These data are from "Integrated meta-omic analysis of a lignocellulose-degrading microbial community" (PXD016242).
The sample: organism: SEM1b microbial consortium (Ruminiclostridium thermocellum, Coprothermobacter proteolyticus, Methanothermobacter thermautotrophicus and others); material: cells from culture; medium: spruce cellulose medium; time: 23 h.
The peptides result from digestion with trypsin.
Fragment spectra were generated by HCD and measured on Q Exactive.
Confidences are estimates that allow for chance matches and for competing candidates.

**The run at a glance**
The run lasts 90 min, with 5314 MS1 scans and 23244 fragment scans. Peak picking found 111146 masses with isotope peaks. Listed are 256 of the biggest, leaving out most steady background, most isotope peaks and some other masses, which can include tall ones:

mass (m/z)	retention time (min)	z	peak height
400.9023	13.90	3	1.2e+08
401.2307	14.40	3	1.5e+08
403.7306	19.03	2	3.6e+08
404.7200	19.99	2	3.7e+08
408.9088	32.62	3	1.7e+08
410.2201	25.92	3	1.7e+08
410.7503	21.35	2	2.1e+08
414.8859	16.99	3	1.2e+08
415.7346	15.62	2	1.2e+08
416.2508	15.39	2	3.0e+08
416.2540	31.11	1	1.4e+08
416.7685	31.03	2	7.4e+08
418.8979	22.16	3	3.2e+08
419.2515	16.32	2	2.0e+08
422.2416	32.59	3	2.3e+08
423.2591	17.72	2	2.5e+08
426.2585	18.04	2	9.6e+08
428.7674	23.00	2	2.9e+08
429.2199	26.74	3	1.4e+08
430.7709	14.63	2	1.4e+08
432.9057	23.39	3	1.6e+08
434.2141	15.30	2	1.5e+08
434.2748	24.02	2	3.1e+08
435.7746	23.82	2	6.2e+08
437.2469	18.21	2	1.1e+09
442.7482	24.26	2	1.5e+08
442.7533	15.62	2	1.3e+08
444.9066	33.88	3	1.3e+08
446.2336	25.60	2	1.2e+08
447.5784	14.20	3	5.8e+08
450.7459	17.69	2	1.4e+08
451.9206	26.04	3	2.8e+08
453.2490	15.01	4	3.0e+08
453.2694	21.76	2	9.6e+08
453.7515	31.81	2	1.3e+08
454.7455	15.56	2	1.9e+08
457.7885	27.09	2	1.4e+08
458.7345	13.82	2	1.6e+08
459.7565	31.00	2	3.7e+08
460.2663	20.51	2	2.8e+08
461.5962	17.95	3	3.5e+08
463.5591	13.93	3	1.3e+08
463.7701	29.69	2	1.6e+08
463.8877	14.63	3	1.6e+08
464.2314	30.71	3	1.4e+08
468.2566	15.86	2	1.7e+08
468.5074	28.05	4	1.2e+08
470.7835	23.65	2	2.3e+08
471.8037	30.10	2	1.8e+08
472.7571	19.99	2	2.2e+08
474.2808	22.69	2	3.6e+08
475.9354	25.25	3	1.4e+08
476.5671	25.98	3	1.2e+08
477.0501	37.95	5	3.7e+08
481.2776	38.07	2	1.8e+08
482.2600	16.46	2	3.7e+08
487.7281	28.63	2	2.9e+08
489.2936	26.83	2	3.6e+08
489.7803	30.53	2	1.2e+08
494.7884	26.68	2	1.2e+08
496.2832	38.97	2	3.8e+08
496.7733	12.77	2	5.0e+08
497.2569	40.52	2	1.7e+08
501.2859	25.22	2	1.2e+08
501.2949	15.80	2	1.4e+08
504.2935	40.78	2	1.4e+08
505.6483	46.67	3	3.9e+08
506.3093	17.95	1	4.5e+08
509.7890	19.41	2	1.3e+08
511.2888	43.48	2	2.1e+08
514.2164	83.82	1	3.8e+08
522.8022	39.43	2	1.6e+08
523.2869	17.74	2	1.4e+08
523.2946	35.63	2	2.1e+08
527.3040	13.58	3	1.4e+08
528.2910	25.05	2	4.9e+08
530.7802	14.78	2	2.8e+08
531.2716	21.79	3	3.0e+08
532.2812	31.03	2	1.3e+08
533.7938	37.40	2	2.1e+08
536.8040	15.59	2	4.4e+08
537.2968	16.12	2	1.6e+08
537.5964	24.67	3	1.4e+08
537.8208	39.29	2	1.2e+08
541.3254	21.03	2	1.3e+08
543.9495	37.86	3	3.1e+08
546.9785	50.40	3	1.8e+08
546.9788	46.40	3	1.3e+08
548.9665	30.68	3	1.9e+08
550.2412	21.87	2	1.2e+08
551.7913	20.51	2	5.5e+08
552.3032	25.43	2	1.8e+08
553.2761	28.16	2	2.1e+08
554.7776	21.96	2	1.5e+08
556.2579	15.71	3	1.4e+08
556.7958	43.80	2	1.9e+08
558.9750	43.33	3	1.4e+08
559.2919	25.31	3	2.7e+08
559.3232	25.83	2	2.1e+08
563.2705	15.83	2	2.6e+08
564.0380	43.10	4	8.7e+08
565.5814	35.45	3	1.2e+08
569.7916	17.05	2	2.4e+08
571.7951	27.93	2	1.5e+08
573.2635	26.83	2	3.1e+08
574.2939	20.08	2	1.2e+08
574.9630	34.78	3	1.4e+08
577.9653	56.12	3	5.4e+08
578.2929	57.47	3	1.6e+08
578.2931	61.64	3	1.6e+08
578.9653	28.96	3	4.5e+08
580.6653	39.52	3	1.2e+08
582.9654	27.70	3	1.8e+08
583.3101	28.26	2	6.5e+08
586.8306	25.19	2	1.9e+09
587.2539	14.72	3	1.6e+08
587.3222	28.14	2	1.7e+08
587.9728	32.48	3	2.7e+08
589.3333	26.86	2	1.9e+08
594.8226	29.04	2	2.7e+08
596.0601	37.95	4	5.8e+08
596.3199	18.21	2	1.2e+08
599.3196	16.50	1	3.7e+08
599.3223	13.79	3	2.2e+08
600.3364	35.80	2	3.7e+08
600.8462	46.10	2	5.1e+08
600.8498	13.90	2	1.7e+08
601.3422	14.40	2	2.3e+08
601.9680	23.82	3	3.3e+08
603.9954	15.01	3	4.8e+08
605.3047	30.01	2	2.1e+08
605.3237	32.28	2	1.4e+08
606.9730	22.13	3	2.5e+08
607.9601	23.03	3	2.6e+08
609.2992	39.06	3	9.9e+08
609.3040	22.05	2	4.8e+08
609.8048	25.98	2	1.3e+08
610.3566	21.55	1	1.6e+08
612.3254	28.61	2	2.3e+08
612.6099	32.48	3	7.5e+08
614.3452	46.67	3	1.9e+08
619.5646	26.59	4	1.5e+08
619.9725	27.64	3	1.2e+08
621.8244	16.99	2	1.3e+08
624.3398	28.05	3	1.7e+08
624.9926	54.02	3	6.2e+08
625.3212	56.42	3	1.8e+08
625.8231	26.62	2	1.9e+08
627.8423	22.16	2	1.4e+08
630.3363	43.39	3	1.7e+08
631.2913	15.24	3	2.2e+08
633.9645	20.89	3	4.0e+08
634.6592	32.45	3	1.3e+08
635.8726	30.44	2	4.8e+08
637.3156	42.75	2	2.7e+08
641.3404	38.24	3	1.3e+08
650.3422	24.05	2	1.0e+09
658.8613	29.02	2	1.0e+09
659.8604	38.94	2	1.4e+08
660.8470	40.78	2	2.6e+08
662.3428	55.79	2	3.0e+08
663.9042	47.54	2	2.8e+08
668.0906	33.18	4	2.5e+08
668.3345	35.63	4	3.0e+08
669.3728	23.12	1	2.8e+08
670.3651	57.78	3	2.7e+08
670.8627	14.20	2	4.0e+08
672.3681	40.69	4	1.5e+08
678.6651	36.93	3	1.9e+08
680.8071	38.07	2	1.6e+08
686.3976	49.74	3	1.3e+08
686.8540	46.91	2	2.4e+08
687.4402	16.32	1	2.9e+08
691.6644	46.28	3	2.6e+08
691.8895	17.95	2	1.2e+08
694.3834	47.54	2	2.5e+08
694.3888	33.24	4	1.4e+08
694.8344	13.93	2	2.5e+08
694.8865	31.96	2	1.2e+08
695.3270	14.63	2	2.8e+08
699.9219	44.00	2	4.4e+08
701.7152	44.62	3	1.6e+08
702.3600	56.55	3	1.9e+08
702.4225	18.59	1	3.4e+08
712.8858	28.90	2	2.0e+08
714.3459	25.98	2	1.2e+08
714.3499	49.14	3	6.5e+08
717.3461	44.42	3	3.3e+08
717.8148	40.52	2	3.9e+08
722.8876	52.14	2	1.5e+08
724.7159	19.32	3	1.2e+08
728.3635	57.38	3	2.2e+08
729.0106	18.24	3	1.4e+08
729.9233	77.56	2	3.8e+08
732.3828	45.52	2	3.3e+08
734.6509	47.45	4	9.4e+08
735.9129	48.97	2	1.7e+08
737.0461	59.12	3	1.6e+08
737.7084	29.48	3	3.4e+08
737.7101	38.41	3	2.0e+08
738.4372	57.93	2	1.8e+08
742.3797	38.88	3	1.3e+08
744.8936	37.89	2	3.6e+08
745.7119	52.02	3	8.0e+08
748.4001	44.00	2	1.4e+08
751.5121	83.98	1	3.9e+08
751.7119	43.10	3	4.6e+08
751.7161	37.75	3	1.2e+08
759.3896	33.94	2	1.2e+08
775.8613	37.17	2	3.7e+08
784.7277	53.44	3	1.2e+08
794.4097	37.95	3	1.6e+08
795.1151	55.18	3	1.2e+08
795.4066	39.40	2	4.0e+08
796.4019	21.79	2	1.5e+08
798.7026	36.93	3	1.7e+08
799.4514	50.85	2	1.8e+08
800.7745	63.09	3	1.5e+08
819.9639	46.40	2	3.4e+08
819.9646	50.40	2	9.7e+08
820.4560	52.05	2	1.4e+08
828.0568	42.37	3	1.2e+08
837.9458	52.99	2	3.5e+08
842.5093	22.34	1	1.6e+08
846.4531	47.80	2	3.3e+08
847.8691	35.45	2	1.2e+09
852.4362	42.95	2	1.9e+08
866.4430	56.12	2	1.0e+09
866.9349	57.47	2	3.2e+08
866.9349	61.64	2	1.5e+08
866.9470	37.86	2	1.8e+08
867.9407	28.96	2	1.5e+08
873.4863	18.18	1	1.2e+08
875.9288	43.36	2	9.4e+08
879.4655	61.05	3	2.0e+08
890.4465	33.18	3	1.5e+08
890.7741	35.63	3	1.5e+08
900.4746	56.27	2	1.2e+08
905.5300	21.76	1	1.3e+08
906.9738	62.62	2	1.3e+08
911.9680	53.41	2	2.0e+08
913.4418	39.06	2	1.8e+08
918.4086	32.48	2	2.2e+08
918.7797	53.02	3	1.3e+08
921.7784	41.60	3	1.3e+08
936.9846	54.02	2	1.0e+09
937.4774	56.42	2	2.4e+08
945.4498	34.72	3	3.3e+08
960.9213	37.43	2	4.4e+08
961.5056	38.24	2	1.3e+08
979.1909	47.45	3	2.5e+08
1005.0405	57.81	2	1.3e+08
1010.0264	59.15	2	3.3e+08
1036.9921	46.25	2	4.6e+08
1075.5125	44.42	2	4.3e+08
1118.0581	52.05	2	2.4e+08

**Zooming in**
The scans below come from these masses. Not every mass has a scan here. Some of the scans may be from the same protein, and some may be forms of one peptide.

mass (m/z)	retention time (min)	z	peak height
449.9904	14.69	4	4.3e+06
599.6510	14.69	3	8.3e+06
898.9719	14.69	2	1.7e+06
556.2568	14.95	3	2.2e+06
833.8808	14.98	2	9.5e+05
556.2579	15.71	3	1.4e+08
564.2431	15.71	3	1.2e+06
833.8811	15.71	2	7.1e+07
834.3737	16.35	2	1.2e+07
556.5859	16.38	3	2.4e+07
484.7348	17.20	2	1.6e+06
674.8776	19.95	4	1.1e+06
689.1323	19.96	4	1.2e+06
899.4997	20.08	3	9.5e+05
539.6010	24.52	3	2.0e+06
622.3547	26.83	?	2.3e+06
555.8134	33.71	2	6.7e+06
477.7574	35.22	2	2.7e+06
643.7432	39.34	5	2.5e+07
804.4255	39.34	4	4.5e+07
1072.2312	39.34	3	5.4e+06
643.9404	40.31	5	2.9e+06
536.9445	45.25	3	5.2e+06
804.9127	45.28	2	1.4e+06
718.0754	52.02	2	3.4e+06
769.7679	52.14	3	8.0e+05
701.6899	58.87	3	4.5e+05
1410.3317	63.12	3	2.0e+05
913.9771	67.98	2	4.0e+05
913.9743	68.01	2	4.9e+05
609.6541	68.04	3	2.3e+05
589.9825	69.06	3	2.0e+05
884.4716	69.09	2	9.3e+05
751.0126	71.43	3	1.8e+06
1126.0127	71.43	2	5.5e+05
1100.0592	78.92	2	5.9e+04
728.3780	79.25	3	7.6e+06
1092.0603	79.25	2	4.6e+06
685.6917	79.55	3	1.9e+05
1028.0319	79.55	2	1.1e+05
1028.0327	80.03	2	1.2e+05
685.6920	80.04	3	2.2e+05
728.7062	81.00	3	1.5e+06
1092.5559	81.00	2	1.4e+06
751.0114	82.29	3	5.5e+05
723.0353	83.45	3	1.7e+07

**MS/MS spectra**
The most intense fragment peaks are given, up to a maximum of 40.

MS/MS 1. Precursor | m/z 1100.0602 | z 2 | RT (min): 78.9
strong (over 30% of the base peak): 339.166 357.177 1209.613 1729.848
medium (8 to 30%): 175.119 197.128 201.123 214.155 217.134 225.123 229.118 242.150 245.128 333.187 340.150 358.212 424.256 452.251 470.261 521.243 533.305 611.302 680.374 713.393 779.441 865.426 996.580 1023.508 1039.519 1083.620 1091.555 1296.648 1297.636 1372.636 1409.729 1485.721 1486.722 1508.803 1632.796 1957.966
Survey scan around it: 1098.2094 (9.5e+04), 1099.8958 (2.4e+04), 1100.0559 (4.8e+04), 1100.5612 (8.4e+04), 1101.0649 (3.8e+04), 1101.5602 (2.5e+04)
Fragment ions: y15 = 1729.848, b3 = 357.177, b3-18 = 339.166, y11 = 1209.613, y12 = 1372.636, b3-17 = 340.150, y7 = 779.441, y13 M+1 = 1486.722, y9 = 1023.508, a2 = 214.155, y3 = 333.187, int PF-28 = 217.134, y13 = 1485.721, int PF = 245.128, y6 = 680.374, b4-18 = 452.251, y14 = 1632.796, y17 = 1957.966, b2-17 = 225.123, y1 = 175.119, y5 = 533.305, b2 = 242.150, int PFLM[+31.9898] = 521.243, b4 = 470.261, int ID = 229.118, int SI = 201.123, int LPF = 358.212, y15^2 = 865.426
Best match: QIDLPFLM[+31.9898]SVEDVFSITGR
Conf.: 90%

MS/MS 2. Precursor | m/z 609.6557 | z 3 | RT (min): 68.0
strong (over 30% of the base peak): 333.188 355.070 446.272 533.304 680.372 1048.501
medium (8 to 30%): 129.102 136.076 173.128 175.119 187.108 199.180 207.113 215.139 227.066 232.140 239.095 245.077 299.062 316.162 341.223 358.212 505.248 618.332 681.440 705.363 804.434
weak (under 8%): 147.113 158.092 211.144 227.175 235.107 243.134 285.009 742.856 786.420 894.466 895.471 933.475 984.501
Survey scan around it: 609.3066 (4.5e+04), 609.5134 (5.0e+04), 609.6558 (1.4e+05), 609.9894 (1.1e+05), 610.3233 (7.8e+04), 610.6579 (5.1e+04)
Compared with scan 1, this peptide measures about 372.16 Da lighter. Shared peaks include scan 1's y1, y3, y5 and y6.
Fragment ions: y5 = 533.304, y6 = 680.372, b9 = 1048.501, y3 = 333.188, y4 = 446.272, y1 = 175.119, int SV = 187.108, b5 = 618.332, int PFLM[+15.9949] = 505.248, int ED = 245.077, b7 = 804.434, b3 = 358.212, b6 = 705.363, int FS-28 = 207.113, y2 = 232.140, y3-17 = 316.162, int IT = 215.139, int ED-18 = 227.066, int FS = 235.107, y8 M+1 = 895.471, b2 = 211.144, b9-64 = 984.501, b7-18 = 786.420, y8 = 894.466, y1-17 = 158.092, b8 = 933.475
Best match: LPFLM[+15.9949]SVEDVFSITGR
Conf.: 98%

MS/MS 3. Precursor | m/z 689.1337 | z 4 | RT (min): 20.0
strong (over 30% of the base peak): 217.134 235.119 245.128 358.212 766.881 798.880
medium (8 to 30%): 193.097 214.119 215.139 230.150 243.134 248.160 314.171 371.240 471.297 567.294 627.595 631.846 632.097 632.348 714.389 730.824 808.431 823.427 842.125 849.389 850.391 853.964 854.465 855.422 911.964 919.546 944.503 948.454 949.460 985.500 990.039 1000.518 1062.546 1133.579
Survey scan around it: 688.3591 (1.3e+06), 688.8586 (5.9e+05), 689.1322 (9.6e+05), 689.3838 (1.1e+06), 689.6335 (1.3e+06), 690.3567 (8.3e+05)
Fragment ions: y24^4 M+1 = 632.097, y2 = 248.160, y24^4 M+2 = 632.348, b2 = 230.150, y24^4 = 631.846, y24^3 = 842.125, y16^2 M+1 = 854.465, y16^2 = 853.964, y9 = 919.546
Best match: TKPHVNVGTIGHVDH[+57.0215]GKTTLTAAITK
Conf.: 10%
Next best: TKPHVNVGTIGH[+57.0215]VDHGKTTLTAAITK (prob. 10%); TKPHVNVGTIGHVDHGK[+57.0215]TTLTAAITK (prob. 10%); other (prob. 70%)

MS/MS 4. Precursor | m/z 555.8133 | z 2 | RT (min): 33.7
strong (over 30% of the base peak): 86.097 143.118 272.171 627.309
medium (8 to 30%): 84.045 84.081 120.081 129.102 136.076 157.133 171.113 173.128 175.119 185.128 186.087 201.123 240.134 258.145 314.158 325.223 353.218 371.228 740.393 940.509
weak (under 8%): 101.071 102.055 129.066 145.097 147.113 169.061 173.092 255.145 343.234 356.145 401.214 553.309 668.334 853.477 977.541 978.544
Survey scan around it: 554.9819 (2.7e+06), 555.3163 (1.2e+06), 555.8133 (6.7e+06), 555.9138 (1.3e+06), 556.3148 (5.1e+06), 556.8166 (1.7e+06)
Fragment ions: immonium L/I = 86.097, y5 = 627.309, a2 = 143.118, y2 = 272.171, b4-18 = 353.218, b3-18 = 240.134, y6 = 740.393, b2 = 171.113, b3 = 258.145, int IS = 201.123, y8 = 940.509, int IS-28 = 173.128, immonium E-18 = 84.045, y5^2 = 314.158, b4 = 371.228, y1 = 175.119, y3 = 401.214, y2-17 = 255.145, a4 = 343.234, y7 = 853.477, immonium E = 102.055, int PEE = 356.145
Best match: GISIIPEEPR
Conf.: 99%

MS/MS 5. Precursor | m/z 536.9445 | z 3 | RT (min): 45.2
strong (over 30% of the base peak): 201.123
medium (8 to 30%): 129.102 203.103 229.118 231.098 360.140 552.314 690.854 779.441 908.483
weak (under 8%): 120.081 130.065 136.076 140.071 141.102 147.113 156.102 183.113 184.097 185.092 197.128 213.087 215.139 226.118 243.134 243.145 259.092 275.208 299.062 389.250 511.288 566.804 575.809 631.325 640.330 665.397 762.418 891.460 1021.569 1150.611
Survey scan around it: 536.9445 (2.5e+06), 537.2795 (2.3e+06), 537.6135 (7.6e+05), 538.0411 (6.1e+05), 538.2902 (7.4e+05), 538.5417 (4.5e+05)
Fragment ions: a2 = 201.123, int TE = 231.098, int TE-28 = 203.103, b2 = 229.118, int TEE = 360.140, y11^2 = 690.854, y4 = 552.314, y7 = 908.483, y6 = 779.441, y1-18 = 129.102, y9 = 1150.611, y3 = 389.250, y8 = 1021.569, int LT = 215.139, y1 = 147.113, y2 = 275.208, immonium Y = 136.076, y5 = 665.397, int TE-18 = 213.087, y9^2 = 575.809, int EE = 259.092, y10-18^2 = 631.325, int EL = 243.134, int NK = 243.145, y9-18^2 = 566.804, y10^2 = 640.330, y7-17 = 891.460, y8^2 = 511.288, y6-17 = 762.418, int LT-18 = 197.128
Best match: DLTEELENLYNKK
Conf.: 99%

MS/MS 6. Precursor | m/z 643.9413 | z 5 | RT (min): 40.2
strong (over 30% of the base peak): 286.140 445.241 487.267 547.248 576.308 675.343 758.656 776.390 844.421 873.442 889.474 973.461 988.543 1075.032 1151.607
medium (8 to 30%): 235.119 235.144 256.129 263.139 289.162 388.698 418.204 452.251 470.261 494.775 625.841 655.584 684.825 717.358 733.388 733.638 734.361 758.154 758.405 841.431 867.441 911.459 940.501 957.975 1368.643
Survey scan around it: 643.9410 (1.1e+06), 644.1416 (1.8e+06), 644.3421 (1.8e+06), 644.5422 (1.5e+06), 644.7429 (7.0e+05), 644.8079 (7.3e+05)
Fragment ions: y7 = 776.390, y8 = 889.474, y24^3 = 873.442, y5 = 547.248, y6 = 675.343, y10 = 1151.607, y8^2 = 445.241, y10^2 = 576.308, y19^2 = 1075.032, y9 = 988.543, y9^2 = 494.775, int VY-28 = 235.144, y4 = 418.204, y3 = 289.162, int PGTIT = 470.261, int VY = 263.139, y7^2 = 388.698, b5-17 = 452.251, y11^2 = 625.841, y17^2 = 957.975, y15-17^2 = 841.431, int PH = 235.119, int PGT = 256.129
Best match: GQVLAKPGTITPHTN[+0.9840]FTAEVYVLTKEEGGR picked at isotope +1
Conf.: 50%
Next best: GQ[+0.9840]VLAKPGTITPHTNFTAEVYVLTKEEGGR picked at isotope +1 (prob. 40%)

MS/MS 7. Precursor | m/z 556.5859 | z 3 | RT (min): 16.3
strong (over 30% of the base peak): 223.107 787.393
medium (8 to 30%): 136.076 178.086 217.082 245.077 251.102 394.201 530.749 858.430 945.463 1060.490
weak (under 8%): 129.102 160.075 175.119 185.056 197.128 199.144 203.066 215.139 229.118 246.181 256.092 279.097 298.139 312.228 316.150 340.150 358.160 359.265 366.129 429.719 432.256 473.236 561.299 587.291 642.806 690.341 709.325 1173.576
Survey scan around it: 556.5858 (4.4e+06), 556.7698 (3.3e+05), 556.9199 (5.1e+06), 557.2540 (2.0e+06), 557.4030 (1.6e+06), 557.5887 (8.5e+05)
Fragment ions: a2 = 223.107, y6 = 787.393, int DQ[+0.9840] = 245.077, y6^2 = 394.201, immonium Y = 136.076, y9 = 1060.490, y8 = 945.463, int DQ[+0.9840]-28 = 217.082, b2 = 251.102, y9^2 = 530.749, y7 = 858.430, b3 = 366.129, y12^2 = 709.325, y1 = 175.119, y10^2 = 587.291, y4 = 561.299, y8^2 = 473.236, int YD = 279.097, y3 = 432.256, y5 = 690.341, int DS-18 = 185.056, int ID = 229.118, int DQ[+0.9840]I = 358.160, y7^2 = 429.719, int DS = 203.066, int APE = 298.139, y10 = 1173.576, int IDS = 316.150, y11-18^2 = 642.806
Best match: SYDQ[+0.9840]IDSAPEEKER
Conf.: 99%

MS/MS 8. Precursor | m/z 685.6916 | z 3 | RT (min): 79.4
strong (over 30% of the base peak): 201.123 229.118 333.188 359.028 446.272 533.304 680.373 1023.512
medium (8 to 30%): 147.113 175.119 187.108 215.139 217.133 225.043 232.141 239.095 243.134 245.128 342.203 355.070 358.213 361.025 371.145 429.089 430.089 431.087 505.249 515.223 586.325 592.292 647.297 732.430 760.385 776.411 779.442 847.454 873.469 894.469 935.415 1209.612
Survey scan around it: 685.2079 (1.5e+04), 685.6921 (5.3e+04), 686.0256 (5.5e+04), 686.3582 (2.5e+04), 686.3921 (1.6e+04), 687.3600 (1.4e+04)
Relative to scan 2, the neutral mass is about 228.11 Da heavier. The peaks in common include scan 2's y1, y2, y3, y4, y5, y6 and y8. Moved by the same mass: scan 2's b3 to 586.325 (b5 here).
Fragment ions: y6 = 680.373, y5 = 533.304, b2 = 229.118, y9 = 1023.512, y4 = 446.272, y3 = 333.188, a2 = 201.123, y1 = 175.119, y8 = 894.469, int IT = 215.139, int PF = 245.128, b5 = 586.325, int PF-28 = 217.133, y7 = 779.442, int SV = 187.108, int LPF = 358.213, y2 = 232.141, y11 = 1209.612, int PFLM[+15.9949] = 505.249, b3 = 342.203
Best match: IDLPFLM[+15.9949]SVEDVFSITGR
Conf.: 99%

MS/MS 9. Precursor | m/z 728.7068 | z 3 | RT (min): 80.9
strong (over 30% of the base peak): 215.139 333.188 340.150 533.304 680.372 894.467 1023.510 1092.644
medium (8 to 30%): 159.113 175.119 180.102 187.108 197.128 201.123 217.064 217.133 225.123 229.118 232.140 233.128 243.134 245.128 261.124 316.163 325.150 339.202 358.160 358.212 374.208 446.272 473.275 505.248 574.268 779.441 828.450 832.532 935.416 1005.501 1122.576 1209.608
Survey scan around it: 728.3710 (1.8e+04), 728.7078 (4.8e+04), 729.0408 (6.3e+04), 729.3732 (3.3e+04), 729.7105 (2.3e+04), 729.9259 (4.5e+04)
Compared with scan 8, this peptide measures about 129.05 Da heavier. Shared peaks include scan 8's y3, y4, y5, y6, y7, y8, y9 and y11. Shifted by that mass: scan 8's b2 to 358.160 (b3 here).
Fragment ions: y6 = 680.372, y5 = 533.304, y9 = 1023.510, y8 = 894.467, b3-18 = 340.150, a2 = 215.139, y3 = 333.188, b3 = 358.160, int PF = 245.128, y7 = 779.441, y11 = 1209.608, y4 = 446.272, int PF-28 = 217.133, b2-18 = 225.123, int PFLM[+15.9949] = 505.248, int LPF = 358.212, y1 = 175.119, int SI = 201.123, y2 = 232.140, b7 = 828.450, y3-17 = 316.163, int SV = 187.108, int SV-28 = 159.113, y9-18 = 1005.501, int ID = 229.118, b2 = 243.134, y10 = 1122.576
Best match: Q[+0.9840]IDLPFLM[+15.9949]SVEDVFSITGR
Conf.: 98%

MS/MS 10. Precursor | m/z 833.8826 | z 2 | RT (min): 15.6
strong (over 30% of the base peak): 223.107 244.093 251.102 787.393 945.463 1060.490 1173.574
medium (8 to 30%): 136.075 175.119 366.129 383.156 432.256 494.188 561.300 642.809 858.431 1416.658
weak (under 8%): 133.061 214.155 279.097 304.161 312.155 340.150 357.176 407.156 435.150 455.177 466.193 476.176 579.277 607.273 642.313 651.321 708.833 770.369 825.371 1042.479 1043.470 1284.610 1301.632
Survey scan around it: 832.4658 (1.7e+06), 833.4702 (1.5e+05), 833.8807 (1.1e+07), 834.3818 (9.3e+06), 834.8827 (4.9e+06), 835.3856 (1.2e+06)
Relative to scan 7, the neutral mass is about 0.99 Da lighter. Shared peaks include that scan's y1, y3, y4, y6, y7, y8, y9 and y10. Shifted by that mass, divided by the ion's charge: scan 7's y12^2 to 708.833.
Fragment ions: y9 = 1060.490, a2 = 223.107, y6 = 787.393, y8 = 945.463, b2 = 251.102, int DQ = 244.093, y10 = 1173.574, b4 = 494.188, b3 = 366.129, y7 = 858.431, y1 = 175.119, y3 = 432.256, immonium Y = 136.075, y12 = 1416.658, y11-17^2 = 642.809, y4 = 561.300, y2 = 304.161, y12^2 = 708.833, int YD = 279.097, y9-17 = 1043.470, y11^2 = 651.321, b5 = 607.273, int DQI = 357.176, a5 = 579.277, y11 = 1301.632, y11-17 = 1284.610, int YDQ = 407.156, y11-18^2 = 642.313, prec-17^2 = 825.371, y9-18 = 1042.479, a4 = 466.193, b4-18 = 476.176, y6-17 = 770.369
Best match: SYDQIDSAPEEKER
Conf.: 99%

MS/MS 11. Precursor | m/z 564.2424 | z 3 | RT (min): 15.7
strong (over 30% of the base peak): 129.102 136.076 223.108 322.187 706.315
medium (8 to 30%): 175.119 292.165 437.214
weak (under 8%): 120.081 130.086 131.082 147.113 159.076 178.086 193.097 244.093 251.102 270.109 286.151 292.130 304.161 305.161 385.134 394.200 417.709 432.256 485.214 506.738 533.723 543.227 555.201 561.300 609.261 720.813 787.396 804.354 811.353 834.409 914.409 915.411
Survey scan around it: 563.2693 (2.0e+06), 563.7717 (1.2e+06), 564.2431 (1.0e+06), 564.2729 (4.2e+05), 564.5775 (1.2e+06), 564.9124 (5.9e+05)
Relative to scan 10, this peptide measures about 23.95 Da heavier. Recurring here: scan 10's b2, y1, y2, y3 and y4. Moved by the same mass, divided by the ion's charge: that scan's y6 to 811.353, y12^2 to 720.813.
Fragment ions: a2 = 223.108, immonium Y = 136.076, y1 = 175.119, y9-18^2 = 533.723, y3 = 432.256, b2 = 251.102, y2 = 304.161, y4 = 561.300, y6 = 811.353, y12^2 = 720.813, y2-18 = 286.151, y8^2 = 485.214
Best match: SYDQIDSAPEEKER with an aluminium ion in place of three protons (+23.958 Da); the site is not settled
Conf.: 75%
Next best: other (prob. 25%)

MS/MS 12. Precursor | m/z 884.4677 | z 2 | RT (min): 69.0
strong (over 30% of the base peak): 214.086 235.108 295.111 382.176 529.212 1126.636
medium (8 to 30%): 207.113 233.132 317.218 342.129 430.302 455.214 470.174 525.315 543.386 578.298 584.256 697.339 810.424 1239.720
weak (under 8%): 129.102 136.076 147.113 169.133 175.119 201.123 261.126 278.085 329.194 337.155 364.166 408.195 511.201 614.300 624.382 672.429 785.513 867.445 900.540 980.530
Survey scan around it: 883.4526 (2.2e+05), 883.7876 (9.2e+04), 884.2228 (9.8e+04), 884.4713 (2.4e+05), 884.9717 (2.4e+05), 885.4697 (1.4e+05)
Fragment ions: y10 = 1126.636, b3 = 382.176, int FM[+15.9949] = 295.111, b4 = 529.212, b2 = 235.108, a2 = 207.113, int PEDIEL = 697.339, int PED = 342.129, int M[+15.9949]I-28 = 233.132, y11 = 1239.720, int PEDIE = 584.256, y4 = 430.302, b5-64 = 578.298, y3 = 317.218, int IPED = 455.214, y5 = 543.386, y1-18 = 129.102, b3-18 = 364.166, y1 = 147.113, y6 = 672.429, y7 = 785.513, int M[+15.9949]I = 261.126, int FM[+15.9949]I = 408.195, b4-18 = 511.201, y8 = 900.540
Best match: SFFM[+15.9949]IPEDIELLGLK
Conf.: 99%

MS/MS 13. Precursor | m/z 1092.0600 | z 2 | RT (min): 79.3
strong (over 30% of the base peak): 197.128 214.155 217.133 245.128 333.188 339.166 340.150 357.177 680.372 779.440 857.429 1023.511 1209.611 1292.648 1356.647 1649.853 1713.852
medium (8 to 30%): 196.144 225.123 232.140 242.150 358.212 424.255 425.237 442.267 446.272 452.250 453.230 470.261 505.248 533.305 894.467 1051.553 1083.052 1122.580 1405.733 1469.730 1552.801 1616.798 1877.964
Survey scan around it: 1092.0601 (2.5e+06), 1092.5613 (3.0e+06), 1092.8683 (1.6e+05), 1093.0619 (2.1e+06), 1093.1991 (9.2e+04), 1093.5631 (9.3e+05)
Compared with scan 9, the neutral mass is about 0.99 Da lighter. Shared peaks include scan 9's y4, y5, y6, y7, y8, y9, y10 and y11. Moved by the same mass: that scan's b3 to 357.177.
Fragment ions: y15-64 = 1649.853, b3 = 357.177, b3-18 = 339.166, y15 = 1713.852, y11 = 1209.611, b3-17 = 340.150, a2 = 214.155, y9 = 1023.511, y12-64 = 1292.648, y7 = 779.440, int PF-28 = 217.133, int PF = 245.128, y3 = 333.188, y12 = 1356.647, y15^2 = 857.429, y6 = 680.372, y5 = 533.305, b2-17 = 225.123, b4-18 = 452.250, y13-64 = 1405.733, int LPF = 358.212, y8 = 894.467, b2 = 242.150, int PFLM[+15.9949] = 505.248, y10 = 1122.580, y13 = 1469.730, b4 = 470.261, y2 = 232.140, y14-64 = 1552.801, b4-17 = 453.230, y17-64 = 1877.964, y4 = 446.272, y14 = 1616.798, a4 = 442.267, prec-18^2 = 1083.052
Best match: QIDLPFLM[+15.9949]SVEDVFSITGR
Conf.: 99%

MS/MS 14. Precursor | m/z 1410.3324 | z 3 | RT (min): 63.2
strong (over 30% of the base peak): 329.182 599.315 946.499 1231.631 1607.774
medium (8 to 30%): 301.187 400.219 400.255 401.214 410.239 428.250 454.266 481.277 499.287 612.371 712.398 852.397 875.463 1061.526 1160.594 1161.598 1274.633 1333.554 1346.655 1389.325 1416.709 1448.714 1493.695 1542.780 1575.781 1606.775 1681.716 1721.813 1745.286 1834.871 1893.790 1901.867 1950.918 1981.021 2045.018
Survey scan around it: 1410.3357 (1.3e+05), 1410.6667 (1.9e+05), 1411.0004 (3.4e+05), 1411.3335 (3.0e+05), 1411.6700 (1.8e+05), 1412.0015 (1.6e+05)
Fragment ions: y5 = 599.315, b4 = 329.182, y14 M+1 = 1607.774, y14 = 1606.775, a4 = 301.187, y18 = 2045.018, y6 = 712.398, b18 = 1893.790, y15-18^2 = 852.397, y3 = 401.214, int SALQ = 400.219, y15 = 1721.813, y13 = 1493.695, y7 = 875.463, y34^2 = 1950.918
Best match: GSALQALEC[+57.0215]DSNDPNH[+15.9949]PAYKPILDLMDAVDSYIPTPER
Conf.: 15%
Next best: GSALQALEC[+57.0215]DSNDP[+15.9949]NHPAYKPILDLMDAVDSYIPTPER (prob. 10%); GSALQALEC[+57.0215]DSNDPNHP[+15.9949]AYKPILDLMDAVDSYIPTPER (prob. 10%); other (prob. 65%)

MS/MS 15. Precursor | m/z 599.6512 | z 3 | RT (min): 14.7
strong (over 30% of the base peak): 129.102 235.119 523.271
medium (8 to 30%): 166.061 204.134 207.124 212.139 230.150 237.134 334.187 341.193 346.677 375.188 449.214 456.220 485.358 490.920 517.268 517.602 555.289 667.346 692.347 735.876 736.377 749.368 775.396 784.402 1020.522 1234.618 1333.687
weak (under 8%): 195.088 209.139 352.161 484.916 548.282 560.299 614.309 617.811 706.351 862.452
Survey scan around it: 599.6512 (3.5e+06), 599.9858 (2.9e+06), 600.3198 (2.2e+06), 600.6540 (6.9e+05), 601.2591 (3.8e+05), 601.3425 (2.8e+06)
Fragment ions: y1-18 = 129.102, int PH = 235.119, y15^3 = 523.271, y3 = 341.193, y7 = 749.368, y15^2 = 784.402, b2 = 230.150, y2 = 204.134, y14^3 = 490.920, int PHVN[+0.9840] = 449.214, y12 = 1234.618, y13^2 = 667.346, y10 = 1020.522, y13 = 1333.687, y4 = 456.220, y14^2 M+1 = 736.377, int PH-28 = 207.124, y14^2 = 735.876, b2-18 = 212.139, y15-18^2 = 775.396, int PHV = 334.187, int HV = 237.134, y5 = 555.289, y7^2 = 375.188, y6 = 692.347, y6^2 = 346.677, int HVN[+0.9840] = 352.161, int GH = 195.088, y11^2 = 560.299, int HV-28 = 209.139, int PHVN[+0.9840]V = 548.282, y12^2 = 617.811, y8 = 862.452
Best match: TKPHVN[+0.9840]VGTIGHVDHGK
Conf.: 99%

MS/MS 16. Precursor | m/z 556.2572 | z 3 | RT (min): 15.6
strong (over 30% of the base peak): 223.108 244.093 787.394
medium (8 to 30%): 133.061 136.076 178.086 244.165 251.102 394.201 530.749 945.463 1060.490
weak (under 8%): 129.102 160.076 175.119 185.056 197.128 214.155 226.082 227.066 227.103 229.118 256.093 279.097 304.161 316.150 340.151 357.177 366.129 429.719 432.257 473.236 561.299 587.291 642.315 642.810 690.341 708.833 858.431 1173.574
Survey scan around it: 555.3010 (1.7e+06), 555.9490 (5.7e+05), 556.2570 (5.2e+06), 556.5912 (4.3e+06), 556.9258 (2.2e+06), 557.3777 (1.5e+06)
Same neutral mass as scan 10, at another charge and at about the same time. The peaks in common include that scan's y3, y4, y6, y7, y8, y9, y10 and y12^2.
Fragment ions: a2 = 223.108, y6 = 787.394, int DQ = 244.093, y6^2 = 394.201, y9 = 1060.490, immonium Y = 136.076, b2 = 251.102, y8 = 945.463, y9^2 = 530.749, y1 = 175.119, y7 = 858.431, y10 = 1173.574, y10^2 = 587.291, y11-17^2 = 642.810, y12^2 = 708.833, b3 = 366.129, y4 = 561.299, y5 = 690.341, y3 = 432.257, y7^2 = 429.719, y8^2 = 473.236, int ID = 229.118, int YD = 279.097, int DQI = 357.177, y11-18^2 = 642.315, int PE = 227.103, int IDS = 316.150, y2 = 304.161
Best match: SYDQIDSAPEEKER
Conf.: 99%

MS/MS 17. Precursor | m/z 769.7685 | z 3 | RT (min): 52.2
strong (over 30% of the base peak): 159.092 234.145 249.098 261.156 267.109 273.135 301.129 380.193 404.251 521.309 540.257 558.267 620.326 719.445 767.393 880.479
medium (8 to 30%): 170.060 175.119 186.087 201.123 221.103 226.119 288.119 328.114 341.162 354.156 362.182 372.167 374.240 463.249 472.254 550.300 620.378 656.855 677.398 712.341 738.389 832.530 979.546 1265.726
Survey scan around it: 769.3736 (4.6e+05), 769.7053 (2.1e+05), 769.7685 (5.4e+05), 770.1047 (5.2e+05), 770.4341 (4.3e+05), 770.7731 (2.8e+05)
Fragment ions: b2 = 267.109, b2-18 = 249.098, b3 = 380.193, y4 = 521.309, y2 = 261.156, y6 = 719.445, b12^2 = 656.855, b3-18 = 362.182, y5 = 620.378, b6 = 677.398, y3 = 374.240, b10^2 = 550.300, b13^2 = 738.389, y7 = 832.530, b8^2 = 472.254, b8-18^2 = 463.249, y11 = 1265.726
Best match: EHILLAHQ[+0.9840]VGVNYIVVFLNK
Conf.: 95%

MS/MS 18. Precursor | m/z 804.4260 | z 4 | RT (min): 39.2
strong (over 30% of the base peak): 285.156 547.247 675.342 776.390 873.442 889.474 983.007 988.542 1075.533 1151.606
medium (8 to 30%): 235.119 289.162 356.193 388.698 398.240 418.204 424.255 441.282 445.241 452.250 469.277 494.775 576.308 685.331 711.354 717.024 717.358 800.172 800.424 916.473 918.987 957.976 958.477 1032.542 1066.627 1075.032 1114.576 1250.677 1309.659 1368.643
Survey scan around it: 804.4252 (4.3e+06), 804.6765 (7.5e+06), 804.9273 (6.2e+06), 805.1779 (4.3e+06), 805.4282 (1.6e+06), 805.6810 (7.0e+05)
Fragment ions: y7 = 776.390, b3 = 285.156, y8 = 889.474, y5 = 547.247, y10 = 1151.606, y6 = 675.342, y9 = 988.542, y19^2 M+1 = 1075.533, b19^2 = 983.007, y24^3 = 873.442, b20^2 = 1032.542, b5 = 469.277, y19^2 = 1075.032, int PH = 235.119, y4 = 418.204, y3 = 289.162, b4 = 398.240, b5-17 = 452.250, y17^2 M+1 = 958.477, y19^3 M+1 = 717.358, y8^2 = 445.241, b11 = 1066.627, y7^2 = 388.698, y17^2 = 957.976, prec-17^4 M+1 = 800.424, y24^2 = 1309.659, y9^2 = 494.775, prec-17^4 = 800.172, y11 = 1250.677, y19^3 = 717.024, y10^2 = 576.308, a5 = 441.282
Best match: GQVLAKPGTITPHTN[+0.9840]FTAEVYVLTKEEGGR
Conf.: 90%

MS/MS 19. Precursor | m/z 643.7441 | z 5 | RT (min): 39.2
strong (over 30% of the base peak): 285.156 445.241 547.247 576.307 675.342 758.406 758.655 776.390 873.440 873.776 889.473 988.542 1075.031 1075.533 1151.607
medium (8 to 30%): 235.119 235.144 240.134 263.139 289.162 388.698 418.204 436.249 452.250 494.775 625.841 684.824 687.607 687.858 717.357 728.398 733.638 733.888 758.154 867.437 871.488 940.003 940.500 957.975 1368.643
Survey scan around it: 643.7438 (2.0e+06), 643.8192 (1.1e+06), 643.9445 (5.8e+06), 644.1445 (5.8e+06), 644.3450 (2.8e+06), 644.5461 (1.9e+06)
The same neutral mass as scan 18, in a different charge state and at about the same time. The peaks in common include that scan's y8^2, y9, y9^2, y10, y10^2, y17^2, y19^2 and y24^3.
Fragment ions: y7 = 776.390, y24^3 M+1 = 873.776, y8 = 889.473, y5 = 547.247, y6 = 675.342, y19^2 M+1 = 1075.533, y24^3 = 873.440, y10 = 1151.607, y9 = 988.542, b3 = 285.156, y10^2 = 576.307, y19^2 = 1075.031, y8^2 = 445.241, b5-17 = 452.250, y9^2 = 494.775, y4 = 418.204, y3 = 289.162, y7^2 = 388.698, int VY-28 = 235.144, y11^2 = 625.841, int PH = 235.119, int VY = 263.139, y17^2 = 957.975
Best match: GQVLAKPGTITPHTN[+0.9840]FTAEVYVLTKEEGGR
Conf.: 65%
Next best: GQVLAKPGTITPHTNFTAEVYVLTKEEGGR picked at isotope +1 (prob. 5%); other (prob. 30%)

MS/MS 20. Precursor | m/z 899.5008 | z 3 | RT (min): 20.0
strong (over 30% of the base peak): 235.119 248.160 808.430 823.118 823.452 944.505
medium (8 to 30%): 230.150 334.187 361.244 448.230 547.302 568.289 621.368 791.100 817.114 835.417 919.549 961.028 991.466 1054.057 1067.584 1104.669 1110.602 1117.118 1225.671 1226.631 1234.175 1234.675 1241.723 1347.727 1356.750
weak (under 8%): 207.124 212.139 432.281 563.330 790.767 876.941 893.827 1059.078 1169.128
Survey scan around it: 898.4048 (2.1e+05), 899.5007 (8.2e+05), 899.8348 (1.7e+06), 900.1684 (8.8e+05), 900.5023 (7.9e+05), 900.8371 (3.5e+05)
Compared with scan 15, the neutral mass is about 899.55 Da heavier. Recurring here: that scan's b2. Shifted by that mass, divided by the ion's charge: that scan's y12^2 to 1067.584 (y21^2 here), y13^2 to 1117.118 (y22^2 here), y14^3 to 790.767 (y23^3 here), y15^2 to 1234.175 (y24^2 here), y15^3 to 823.118 (y24^3 here).
Fragment ions: y24^3 M+1 = 823.452, y24^3 = 823.118, y2 = 248.160, y21^2 = 1067.584, y24^2 M+1 = 1234.675, y22^2 = 1117.118, b2 = 230.150, y19^2 = 961.028, int PHV = 334.187, y24^2 = 1234.175, y23^3 M+1 = 791.100, y12^2 = 621.368, int PHVNV = 547.302, y11 = 1104.669, y3 = 361.244, y12 = 1241.723, int PHVN = 448.230, y24-17^2 = 1225.671, y13 = 1356.750, y9 = 919.549, y4 = 432.281, y23^3 = 790.767, y21-17^2 = 1059.078, b2-18 = 212.139, b5 = 563.330, prec-17^3 = 893.827
Best match: TKPHVNVGTIGHVDHGKTTLTAAITK
Conf.: 90%

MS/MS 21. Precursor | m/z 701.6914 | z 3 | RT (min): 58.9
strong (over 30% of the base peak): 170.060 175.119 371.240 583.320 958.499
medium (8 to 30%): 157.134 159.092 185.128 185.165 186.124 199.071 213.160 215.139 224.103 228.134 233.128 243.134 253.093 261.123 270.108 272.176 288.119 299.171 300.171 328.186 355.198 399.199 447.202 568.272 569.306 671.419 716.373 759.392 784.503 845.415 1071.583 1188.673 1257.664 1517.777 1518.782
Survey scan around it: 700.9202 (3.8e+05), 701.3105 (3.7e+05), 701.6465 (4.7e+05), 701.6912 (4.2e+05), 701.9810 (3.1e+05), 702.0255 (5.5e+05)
Fragment ions: y8 = 958.499, immonium W = 159.092, y3 = 399.199, y6 = 716.373, y9 = 1071.583, y7 = 845.415, int PYW = 447.202, y10 = 1257.664, b2-18 = 199.071, b3-18 = 270.108, y12^2 = 759.392, y5 = 569.306, y12 M+1 = 1518.782, int ALN = 299.171, b6-18 = 568.272, y12 = 1517.777, b3 = 288.119
Best match: ESALNAPYWILEFGIHDK
Conf.: 99%

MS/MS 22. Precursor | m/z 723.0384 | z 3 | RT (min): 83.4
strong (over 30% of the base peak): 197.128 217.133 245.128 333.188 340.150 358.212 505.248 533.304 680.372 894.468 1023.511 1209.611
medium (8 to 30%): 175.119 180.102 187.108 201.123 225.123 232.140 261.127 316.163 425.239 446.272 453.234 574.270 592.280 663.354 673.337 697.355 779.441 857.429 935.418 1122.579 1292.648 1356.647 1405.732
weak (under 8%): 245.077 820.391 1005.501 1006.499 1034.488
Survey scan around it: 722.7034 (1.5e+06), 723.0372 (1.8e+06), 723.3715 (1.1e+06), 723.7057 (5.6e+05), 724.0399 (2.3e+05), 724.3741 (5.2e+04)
Compared with scan 13, the neutral mass is about 16.01 Da lighter. Shared peaks include scan 13's y4, y5, y6, y7, y8, y9, y10 and y11.
Fragment ions: y6 = 680.372, y5 = 533.304, y9 = 1023.511, int PF = 245.128, int PF-28 = 217.133, b3-17 = 340.150, y3 = 333.188, y11 = 1209.611, y8 = 894.468, int LPF = 358.212, y4 = 446.272, y7 = 779.441, b2-17 = 225.123, b4-17 = 453.234, y2 = 232.140, int SI = 201.123, y10 = 1122.579, y1 = 175.119, y3-17 = 316.163, int SV = 187.108, b6-17 = 697.355, int ED = 245.077, y9-18 M+1 = 1006.499, y9-18 = 1005.501
Best match: QIDLPFLMSVEDVFSITGR
Conf.: 90%

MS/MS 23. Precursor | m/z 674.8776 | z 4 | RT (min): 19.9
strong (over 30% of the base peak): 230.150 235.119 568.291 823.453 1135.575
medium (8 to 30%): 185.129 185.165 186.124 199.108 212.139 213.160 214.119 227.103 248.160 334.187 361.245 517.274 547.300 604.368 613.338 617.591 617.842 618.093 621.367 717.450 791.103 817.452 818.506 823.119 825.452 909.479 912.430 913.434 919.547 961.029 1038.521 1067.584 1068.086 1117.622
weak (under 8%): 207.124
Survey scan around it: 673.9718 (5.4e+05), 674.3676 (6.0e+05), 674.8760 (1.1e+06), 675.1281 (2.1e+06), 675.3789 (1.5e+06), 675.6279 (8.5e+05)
Same neutral mass as scan 20, at another charge and at about the same time. Recurring here: scan 20's b2, y2, y3, y9, y12^2, y19^2, y21^2 and y24^3.
Fragment ions: y24^3 M+1 = 823.453, b2 = 230.150, y2 = 248.160, y24^4 M+1 = 617.842, y24^4 M+2 = 618.093, y24^3 = 823.119, y16^2 = 825.452, y9 = 919.547, y24^4 = 617.591, y6 = 604.368, y19^2 = 961.029, y12^2 = 621.367, b2-18 = 212.139, int PHV = 334.187, y21^2 M+1 = 1068.086, int PHVNV = 547.300, y8 = 818.506, y7 = 717.450, y3 = 361.245, y21^2 = 1067.584
Best match: TKPHVNVGTIGHVDHGKTTLTAAITK
Conf.: 90%

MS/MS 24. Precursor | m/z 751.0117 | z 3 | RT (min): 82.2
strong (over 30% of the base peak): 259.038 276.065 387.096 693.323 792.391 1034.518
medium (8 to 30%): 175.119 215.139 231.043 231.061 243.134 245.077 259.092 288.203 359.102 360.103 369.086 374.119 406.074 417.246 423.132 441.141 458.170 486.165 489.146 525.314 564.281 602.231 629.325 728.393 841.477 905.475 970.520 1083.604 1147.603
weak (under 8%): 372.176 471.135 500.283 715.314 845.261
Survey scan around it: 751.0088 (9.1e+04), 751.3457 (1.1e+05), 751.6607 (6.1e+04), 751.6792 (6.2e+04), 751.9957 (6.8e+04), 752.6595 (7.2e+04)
Fragment ions: b3-17 = 387.096, y8 = 1034.518, y5 = 693.323, y6 = 792.391, b2 = 276.065, y7 = 905.475, int DDEE = 489.146, y8-64 = 970.520, b4-17 = 486.165, y9 = 1147.603, y6-64 = 728.393, y5-64 = 629.325, y1 = 175.119, int DDE = 360.103, y4 = 564.281, y7-64 = 841.477, int EL = 243.134, int DEE = 374.119, y9-64 = 1083.604, int EE = 259.092, int EL-28 = 215.139, int DD = 231.061, int DE = 245.077, y3 = 417.246, y4-64 = 500.283, int EEL = 372.176, b7-17 = 845.261
Best match: C[+57.0215]DQVDDEELIELVEM[+15.9949]E[+14.0157]VR
Conf.: 65%
Next best: other (prob. 35%)

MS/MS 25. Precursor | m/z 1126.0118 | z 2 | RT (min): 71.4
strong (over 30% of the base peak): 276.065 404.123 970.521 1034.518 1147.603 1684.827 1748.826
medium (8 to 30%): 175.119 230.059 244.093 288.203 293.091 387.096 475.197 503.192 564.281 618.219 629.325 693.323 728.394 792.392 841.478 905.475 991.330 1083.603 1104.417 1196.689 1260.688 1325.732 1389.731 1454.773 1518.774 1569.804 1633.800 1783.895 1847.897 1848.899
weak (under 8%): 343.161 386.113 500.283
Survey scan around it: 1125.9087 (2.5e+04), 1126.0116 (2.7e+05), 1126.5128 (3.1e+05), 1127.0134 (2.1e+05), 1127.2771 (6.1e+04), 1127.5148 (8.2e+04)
Fragment ions: b3 = 404.123, y8 = 1034.518, b2 = 276.065, y14 = 1748.826, y8-64 = 970.521, y9 = 1147.603, y14-64 = 1684.827, y5 = 693.323, y9-64 = 1083.603, y7 = 905.475, y10 = 1260.688, b4 = 503.192, y6 = 792.392, y10-64 = 1196.689, y11 = 1389.731, y5-64 = 629.325, y11-64 = 1325.732, y7-64 = 841.478, y6-64 = 728.394, y1 = 175.119, y13 = 1633.800, a4 = 475.197, y13-64 = 1569.804, y15 M+1 = 1848.899, y4 = 564.281, b3-17 = 387.096, b8 = 991.330, y15-64 = 1783.895, b5 = 618.219, y12-64 = 1454.773, y15 = 1847.897, y12 = 1518.774, int DQ = 244.093, b9 = 1104.417, b3-18 = 386.113, y4-64 = 500.283, int DQV = 343.161
Best match: C[+57.0215]DQVDDEELIELVEM[+15.9949]E[+14.0157]VR
Conf.: 85%
Next best: other (prob. 15%)

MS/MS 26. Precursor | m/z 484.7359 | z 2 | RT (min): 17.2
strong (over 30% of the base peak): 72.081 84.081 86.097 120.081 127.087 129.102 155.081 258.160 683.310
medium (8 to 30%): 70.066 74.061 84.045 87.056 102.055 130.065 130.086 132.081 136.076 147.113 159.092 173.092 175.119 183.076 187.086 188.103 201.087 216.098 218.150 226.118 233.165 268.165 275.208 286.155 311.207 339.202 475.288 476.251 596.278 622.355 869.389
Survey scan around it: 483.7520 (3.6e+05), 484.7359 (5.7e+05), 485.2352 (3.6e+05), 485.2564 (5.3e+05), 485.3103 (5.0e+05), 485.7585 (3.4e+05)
Fragment ions: immonium V = 72.081, y6 = 683.310, a2 = 258.160, immonium Y = 136.076, immonium W = 159.092, y1 = 175.119, b2 = 286.155, y5 = 596.278, y7 = 869.389, immonium N = 87.056
Best match: VWSSYGNR
Conf.: 80%
Next best: other (prob. 20%)

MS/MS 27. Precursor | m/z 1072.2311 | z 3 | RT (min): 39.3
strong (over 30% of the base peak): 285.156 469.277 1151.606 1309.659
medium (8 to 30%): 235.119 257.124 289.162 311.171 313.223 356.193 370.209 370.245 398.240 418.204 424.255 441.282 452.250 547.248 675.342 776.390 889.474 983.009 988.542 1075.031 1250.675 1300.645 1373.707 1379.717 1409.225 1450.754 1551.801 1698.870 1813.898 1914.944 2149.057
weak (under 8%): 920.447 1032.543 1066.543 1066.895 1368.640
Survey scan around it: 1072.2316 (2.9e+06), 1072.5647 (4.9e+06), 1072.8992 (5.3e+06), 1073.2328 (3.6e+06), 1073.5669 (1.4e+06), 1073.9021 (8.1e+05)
The same neutral mass as scan 18, at another charge and at about the same time. The peaks in common include that scan's y6, y7, y8, y9, y10, y11, y19^2 and y24^2.
Fragment ions: b3 = 285.156, y24^2 = 1309.659, y10 = 1151.606, b5 = 469.277, b4 = 398.240, y8 = 889.474, y7 = 776.390, y19^2 = 1075.031, y9 = 988.542, y13 = 1450.754, b5-17 = 452.250, y11 = 1250.675, y12 = 1379.717, y14 = 1551.801, y19 = 2149.057, a5 = 441.282, y15 = 1698.870, y3 = 289.162, y17 = 1914.944, int PH = 235.119, y25^2 = 1373.707, y16 = 1813.898, y26^2 = 1409.225, y4 = 418.204, y24-18^2 = 1300.645, y6 = 675.342, y5 = 547.248, b19^2 = 983.009, int LAK = 313.223, a4 = 370.245, b20^2 = 1032.543
Best match: GQVLAKPGTITPHTN[+0.9840]FTAEVYVLTKEEGGR
Conf.: 98%

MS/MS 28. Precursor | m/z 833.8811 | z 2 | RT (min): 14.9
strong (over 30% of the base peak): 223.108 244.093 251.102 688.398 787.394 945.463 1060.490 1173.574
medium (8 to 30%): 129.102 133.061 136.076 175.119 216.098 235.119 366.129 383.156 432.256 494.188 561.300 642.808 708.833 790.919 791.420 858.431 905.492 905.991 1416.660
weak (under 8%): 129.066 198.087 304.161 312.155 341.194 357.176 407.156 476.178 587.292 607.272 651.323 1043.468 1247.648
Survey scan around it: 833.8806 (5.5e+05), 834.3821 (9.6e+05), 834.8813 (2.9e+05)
The same neutral mass as scan 16, in a different charge state. Recurring here: that scan's y4, y6, y7, y8, y9, y10, y10^2 and y12^2.
Fragment ions: y9 = 1060.490, a2 = 223.108, y8 = 945.463, y6 = 787.394, y10 = 1173.574, int DQ = 244.093, b2 = 251.102, y1 = 175.119, y7 = 858.431, int DQ-28 = 216.098, b4 = 494.188, b3 = 366.129, y12^2 = 708.833, y12 = 1416.660, y11-17^2 = 642.808, y3 = 432.256, immonium Y = 136.076, y4 = 561.300, y9-17 = 1043.468, int DQI = 357.176, y2 = 304.161, b5 = 607.272, int YDQ = 407.156, y11^2 = 651.323, y10^2 = 587.292, b4-18 = 476.178
Best match: SYDQIDSAPEEKER
Conf.: 99%

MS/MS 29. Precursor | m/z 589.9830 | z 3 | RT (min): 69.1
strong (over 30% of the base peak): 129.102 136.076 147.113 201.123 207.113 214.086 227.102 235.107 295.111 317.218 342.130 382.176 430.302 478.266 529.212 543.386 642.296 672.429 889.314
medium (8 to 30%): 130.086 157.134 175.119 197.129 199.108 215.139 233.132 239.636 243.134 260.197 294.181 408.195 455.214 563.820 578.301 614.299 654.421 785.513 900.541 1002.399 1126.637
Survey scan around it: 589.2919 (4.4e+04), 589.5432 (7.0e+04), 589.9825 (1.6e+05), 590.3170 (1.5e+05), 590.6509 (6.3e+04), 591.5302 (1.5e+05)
Same neutral mass as scan 12, at another charge and at about the same time. The peaks in common include scan 12's y1, y3, y4, y5, y6, y7, y8 and y10.
Fragment ions: a2 = 207.113, y6 = 672.429, b4 = 529.212, y3 = 317.218, b3 = 382.176, int PED = 342.130, int FM[+15.9949] = 295.111, y1 = 147.113, y1-18 = 129.102, y5 = 543.386, y4 = 430.302, b2 = 235.107, b5 = 642.296, int PE = 227.102, int IE = 243.134, y8 = 900.541, int IE-28 = 215.139, y7 = 785.513, int PE-28 = 199.108, y1-17 = 130.086, int FM[+15.9949]I = 408.195, y10 = 1126.637, y10^2 = 563.820, y2 = 260.197, b5-64 = 578.301, int IPED = 455.214, a5 = 614.299, y6-18 = 654.421
Best match: SFFM[+15.9949]IPEDIELLGLK
Conf.: 99%

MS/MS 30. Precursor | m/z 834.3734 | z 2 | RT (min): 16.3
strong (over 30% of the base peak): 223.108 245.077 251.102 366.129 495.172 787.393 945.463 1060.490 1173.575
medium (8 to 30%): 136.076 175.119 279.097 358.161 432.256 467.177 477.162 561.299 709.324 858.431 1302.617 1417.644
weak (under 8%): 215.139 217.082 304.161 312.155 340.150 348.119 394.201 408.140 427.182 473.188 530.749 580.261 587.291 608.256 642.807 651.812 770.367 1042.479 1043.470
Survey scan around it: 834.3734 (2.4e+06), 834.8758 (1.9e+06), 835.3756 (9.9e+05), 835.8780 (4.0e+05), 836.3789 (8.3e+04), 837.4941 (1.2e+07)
The same neutral mass as scan 7, at another charge and at about the same time. Shared peaks include that scan's y6, y7, y8, y9, y9^2, y10, y10^2 and y12^2.
Fragment ions: y9 = 1060.490, y6 = 787.393, a2 = 223.108, y8 = 945.463, b3 = 366.129, int DQ[+0.9840] = 245.077, b4 = 495.172, y10 = 1173.575, b2 = 251.102, y7 = 858.431, y12 = 1417.644, y1 = 175.119, y3 = 432.256, y4 = 561.299, a4 = 467.177, y11 = 1302.617, int DQ[+0.9840]I = 358.161, int YD = 279.097, immonium Y = 136.076, y12^2 = 709.324, b4-18 = 477.162, int DQ[+0.9840]-28 = 217.082, y2 = 304.161, int YDQ[+0.9840] = 408.140, y9-17 = 1043.470, a5 = 580.261, y10^2 = 587.291, y9-18 = 1042.479, int DQ[+0.9840]ID = 473.188, y11^2 = 651.812, b5 = 608.256, y6-17 = 770.367, y9^2 = 530.749, int APEE = 427.182, b3-18 = 348.119, y11-18^2 = 642.807
Best match: SYDQ[+0.9840]IDSAPEEKER
Conf.: 99%

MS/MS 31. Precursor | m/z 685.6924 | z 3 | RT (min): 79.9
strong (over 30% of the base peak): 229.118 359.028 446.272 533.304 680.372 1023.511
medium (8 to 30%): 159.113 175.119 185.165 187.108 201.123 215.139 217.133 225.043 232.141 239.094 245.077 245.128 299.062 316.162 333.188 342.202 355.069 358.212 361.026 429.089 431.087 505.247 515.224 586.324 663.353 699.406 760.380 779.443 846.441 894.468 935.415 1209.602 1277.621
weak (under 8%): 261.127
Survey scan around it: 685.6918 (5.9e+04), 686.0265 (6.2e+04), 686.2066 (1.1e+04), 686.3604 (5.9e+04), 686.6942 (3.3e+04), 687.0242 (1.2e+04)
The same precursor as scan 8. Shared peaks include that scan's y3, y4, y5, y6, y7, y8, y9 and y11.
Fragment ions: y6 = 680.372, y5 = 533.304, y9 = 1023.511, b2 = 229.118, y4 = 446.272, y3 = 333.188, y8 = 894.468, int PF = 245.128, a2 = 201.123, y7 = 779.443, y1 = 175.119, int LPF = 358.212, b3 = 342.202, int PF-28 = 217.133, int SV = 187.108, y2 = 232.141, int SV-28 = 159.113, int PFLM[+15.9949] = 505.247, b5 = 586.324, y11 = 1209.602, b6 = 699.406, b7 = 846.441, y3-17 = 316.162, int ED = 245.077, int IT = 215.139, int LM[+15.9949] = 261.127
Best match: IDLPFLM[+15.9949]SVEDVFSITGR
Conf.: 99%

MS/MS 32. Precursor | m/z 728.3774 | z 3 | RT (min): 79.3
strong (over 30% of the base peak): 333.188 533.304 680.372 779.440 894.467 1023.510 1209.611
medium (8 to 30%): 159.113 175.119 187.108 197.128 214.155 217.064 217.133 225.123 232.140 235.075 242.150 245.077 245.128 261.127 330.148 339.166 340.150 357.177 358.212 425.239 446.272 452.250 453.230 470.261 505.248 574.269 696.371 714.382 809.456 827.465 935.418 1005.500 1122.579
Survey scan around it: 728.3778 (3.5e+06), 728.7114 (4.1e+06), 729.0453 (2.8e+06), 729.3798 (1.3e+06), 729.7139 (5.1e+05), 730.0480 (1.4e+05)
The same neutral mass as scan 13, in a different charge state and at about the same time. Recurring here: scan 13's y4, y5, y6, y7, y8, y9, y10 and y11.
Fragment ions: y9 = 1023.510, y6 = 680.372, y5 = 533.304, y8 = 894.467, y7 = 779.440, y3 = 333.188, y11 = 1209.611, b6 = 714.382, y4 = 446.272, int M[+15.9949]S-18 = 217.064, a2 = 214.155, b4-18 = 452.250, int PFLM[+15.9949] = 505.248, b3 = 357.177, b4 = 470.261, b7 = 827.465, b6-18 = 696.371, b3-18 = 339.166, int PF = 245.128, b3-17 = 340.150, y2 = 232.140, int SV = 187.108, int PF-28 = 217.133, int LPF = 358.212, int SV-28 = 159.113, b7-18 = 809.456, y10 = 1122.579, y9-18 = 1005.500, y1 = 175.119, b2 = 242.150, b2-17 = 225.123, b4-17 = 453.230, int M[+15.9949]S = 235.075, int ED = 245.077, int LM[+15.9949] = 261.127
Best match: QIDLPFLM[+15.9949]SVEDVFSITGR
Conf.: 99%

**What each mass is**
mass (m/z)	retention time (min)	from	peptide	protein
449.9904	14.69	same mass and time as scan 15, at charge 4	TKPHVN[+0.9840]VGTIGHVDHGK	tuf
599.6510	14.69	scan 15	TKPHVN[+0.9840]VGTIGHVDHGK	tuf
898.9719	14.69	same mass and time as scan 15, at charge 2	TKPHVN[+0.9840]VGTIGHVDHGK	tuf
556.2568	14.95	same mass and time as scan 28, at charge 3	SYDQIDSAPEEKER	tuf
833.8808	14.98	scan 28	SYDQIDSAPEEKER	tuf
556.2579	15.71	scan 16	SYDQIDSAPEEKER	tuf
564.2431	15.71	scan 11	SYDQIDSAPEEKER with an aluminium ion in place of three protons (+23.958 Da); the site is not settled (uncertain)	tuf, if the peptide is right
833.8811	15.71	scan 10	SYDQIDSAPEEKER	tuf
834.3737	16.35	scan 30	SYDQ[+0.9840]IDSAPEEKER	tuf
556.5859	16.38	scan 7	SYDQ[+0.9840]IDSAPEEKER	tuf
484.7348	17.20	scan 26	VWSSYGNR (uncertain)	MurF, putative (B5Y8C3), if the peptide is right
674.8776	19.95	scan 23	TKPHVNVGTIGHVDHGKTTLTAAITK	tuf
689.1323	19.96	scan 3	TKPHVNVGTIGHVDH[+57.0215]GKTTLTAAITK (only a guess)	tuf, if the peptide is right
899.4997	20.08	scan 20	TKPHVNVGTIGHVDHGKTTLTAAITK	tuf
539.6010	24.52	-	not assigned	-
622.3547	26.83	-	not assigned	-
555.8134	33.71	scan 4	GISIIPEEPR	RNA polymerase sigma factor (B5Y8E5)
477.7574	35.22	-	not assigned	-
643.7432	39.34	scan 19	GQVLAKPGTITPHTN[+0.9840]FTAEVYVLTKEEGGR (uncertain)	tuf, if the peptide is right
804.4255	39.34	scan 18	GQVLAKPGTITPHTN[+0.9840]FTAEVYVLTKEEGGR	tuf
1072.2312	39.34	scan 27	GQVLAKPGTITPHTN[+0.9840]FTAEVYVLTKEEGGR	tuf
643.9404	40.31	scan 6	GQVLAKPGTITPHTN[+0.9840]FTAEVYVLTKEEGGR picked at isotope +1 (uncertain)	tuf
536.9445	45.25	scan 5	DLTEELENLYNKK	RNA polymerase sigma factor (B5Y8E5)
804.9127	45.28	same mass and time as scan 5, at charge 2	DLTEELENLYNKK	RNA polymerase sigma factor (B5Y8E5)
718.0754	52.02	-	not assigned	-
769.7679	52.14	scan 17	EHILLAHQ[+0.9840]VGVNYIVVFLNK	tuf
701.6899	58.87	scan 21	ESALNAPYWILEFGIHDK	MurF, putative (B5Y8C3)
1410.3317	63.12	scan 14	GSALQALEC[+57.0215]DSNDPNH[+15.9949]PAYKPILDLMDAVDSYIPTPER (only a guess)	tuf, if the peptide is right
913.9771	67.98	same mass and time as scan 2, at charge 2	LPFLM[+15.9949]SVEDVFSITGR	tuf
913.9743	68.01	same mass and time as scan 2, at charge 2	LPFLM[+15.9949]SVEDVFSITGR	tuf
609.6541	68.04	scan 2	LPFLM[+15.9949]SVEDVFSITGR	tuf
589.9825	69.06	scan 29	SFFM[+15.9949]IPEDIELLGLK	MurF, putative (B5Y8C3)
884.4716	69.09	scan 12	SFFM[+15.9949]IPEDIELLGLK	MurF, putative (B5Y8C3)
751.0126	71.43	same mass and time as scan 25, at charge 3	C[+57.0215]DQVDDEELIELVEM[+15.9949]E[+14.0157]VR	tuf
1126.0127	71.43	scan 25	C[+57.0215]DQVDDEELIELVEM[+15.9949]E[+14.0157]VR	tuf
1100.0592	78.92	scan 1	QIDLPFLM[+31.9898]SVEDVFSITGR	tuf
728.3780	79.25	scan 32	QIDLPFLM[+15.9949]SVEDVFSITGR	tuf
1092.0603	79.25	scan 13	QIDLPFLM[+15.9949]SVEDVFSITGR	tuf
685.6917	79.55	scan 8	IDLPFLM[+15.9949]SVEDVFSITGR	tuf
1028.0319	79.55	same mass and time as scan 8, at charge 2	IDLPFLM[+15.9949]SVEDVFSITGR	tuf
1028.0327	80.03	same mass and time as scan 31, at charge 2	IDLPFLM[+15.9949]SVEDVFSITGR	tuf
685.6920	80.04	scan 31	IDLPFLM[+15.9949]SVEDVFSITGR	tuf
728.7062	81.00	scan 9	Q[+0.9840]IDLPFLM[+15.9949]SVEDVFSITGR	tuf
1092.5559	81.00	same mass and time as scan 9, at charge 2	Q[+0.9840]IDLPFLM[+15.9949]SVEDVFSITGR	tuf
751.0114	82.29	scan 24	C[+57.0215]DQVDDEELIELVEM[+15.9949]E[+14.0157]VR (uncertain)	tuf, if the peptide is right
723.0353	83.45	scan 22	QIDLPFLMSVEDVFSITGR	tuf

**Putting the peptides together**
- Scans 1, 2, 6, 7, 8, 9, 10, 13, 15, 16, 17, 18, 20, 22, 23, 25, 27, 28, 30, 31 and 32: 9 peptides of Elongation factor Tu (tuf, L7VVM9, Thermoclostridium stercorarium). These scans cover residues 9-34, 48-61, 120-157, 213-231 and 298-327 of its 402 residues. Scans 3, 11, 14, 19 and 24 may belong here too.
- Scans 4 and 5: 2 peptides of RNA polymerase sigma factor (COPRO5265_0694, B5Y8E5, Coprothermobacter proteolyticus). These scans cover residues 11-23 and 56-65 of its 360 residues.
- Scans 12, 21 and 29: 2 peptides of MurF, putative (COPRO5265_0672, B5Y8C3, Coprothermobacter proteolyticus). These scans cover residues 144-161 and 407-421 of its 440 residues. Scan 26 may belong here too.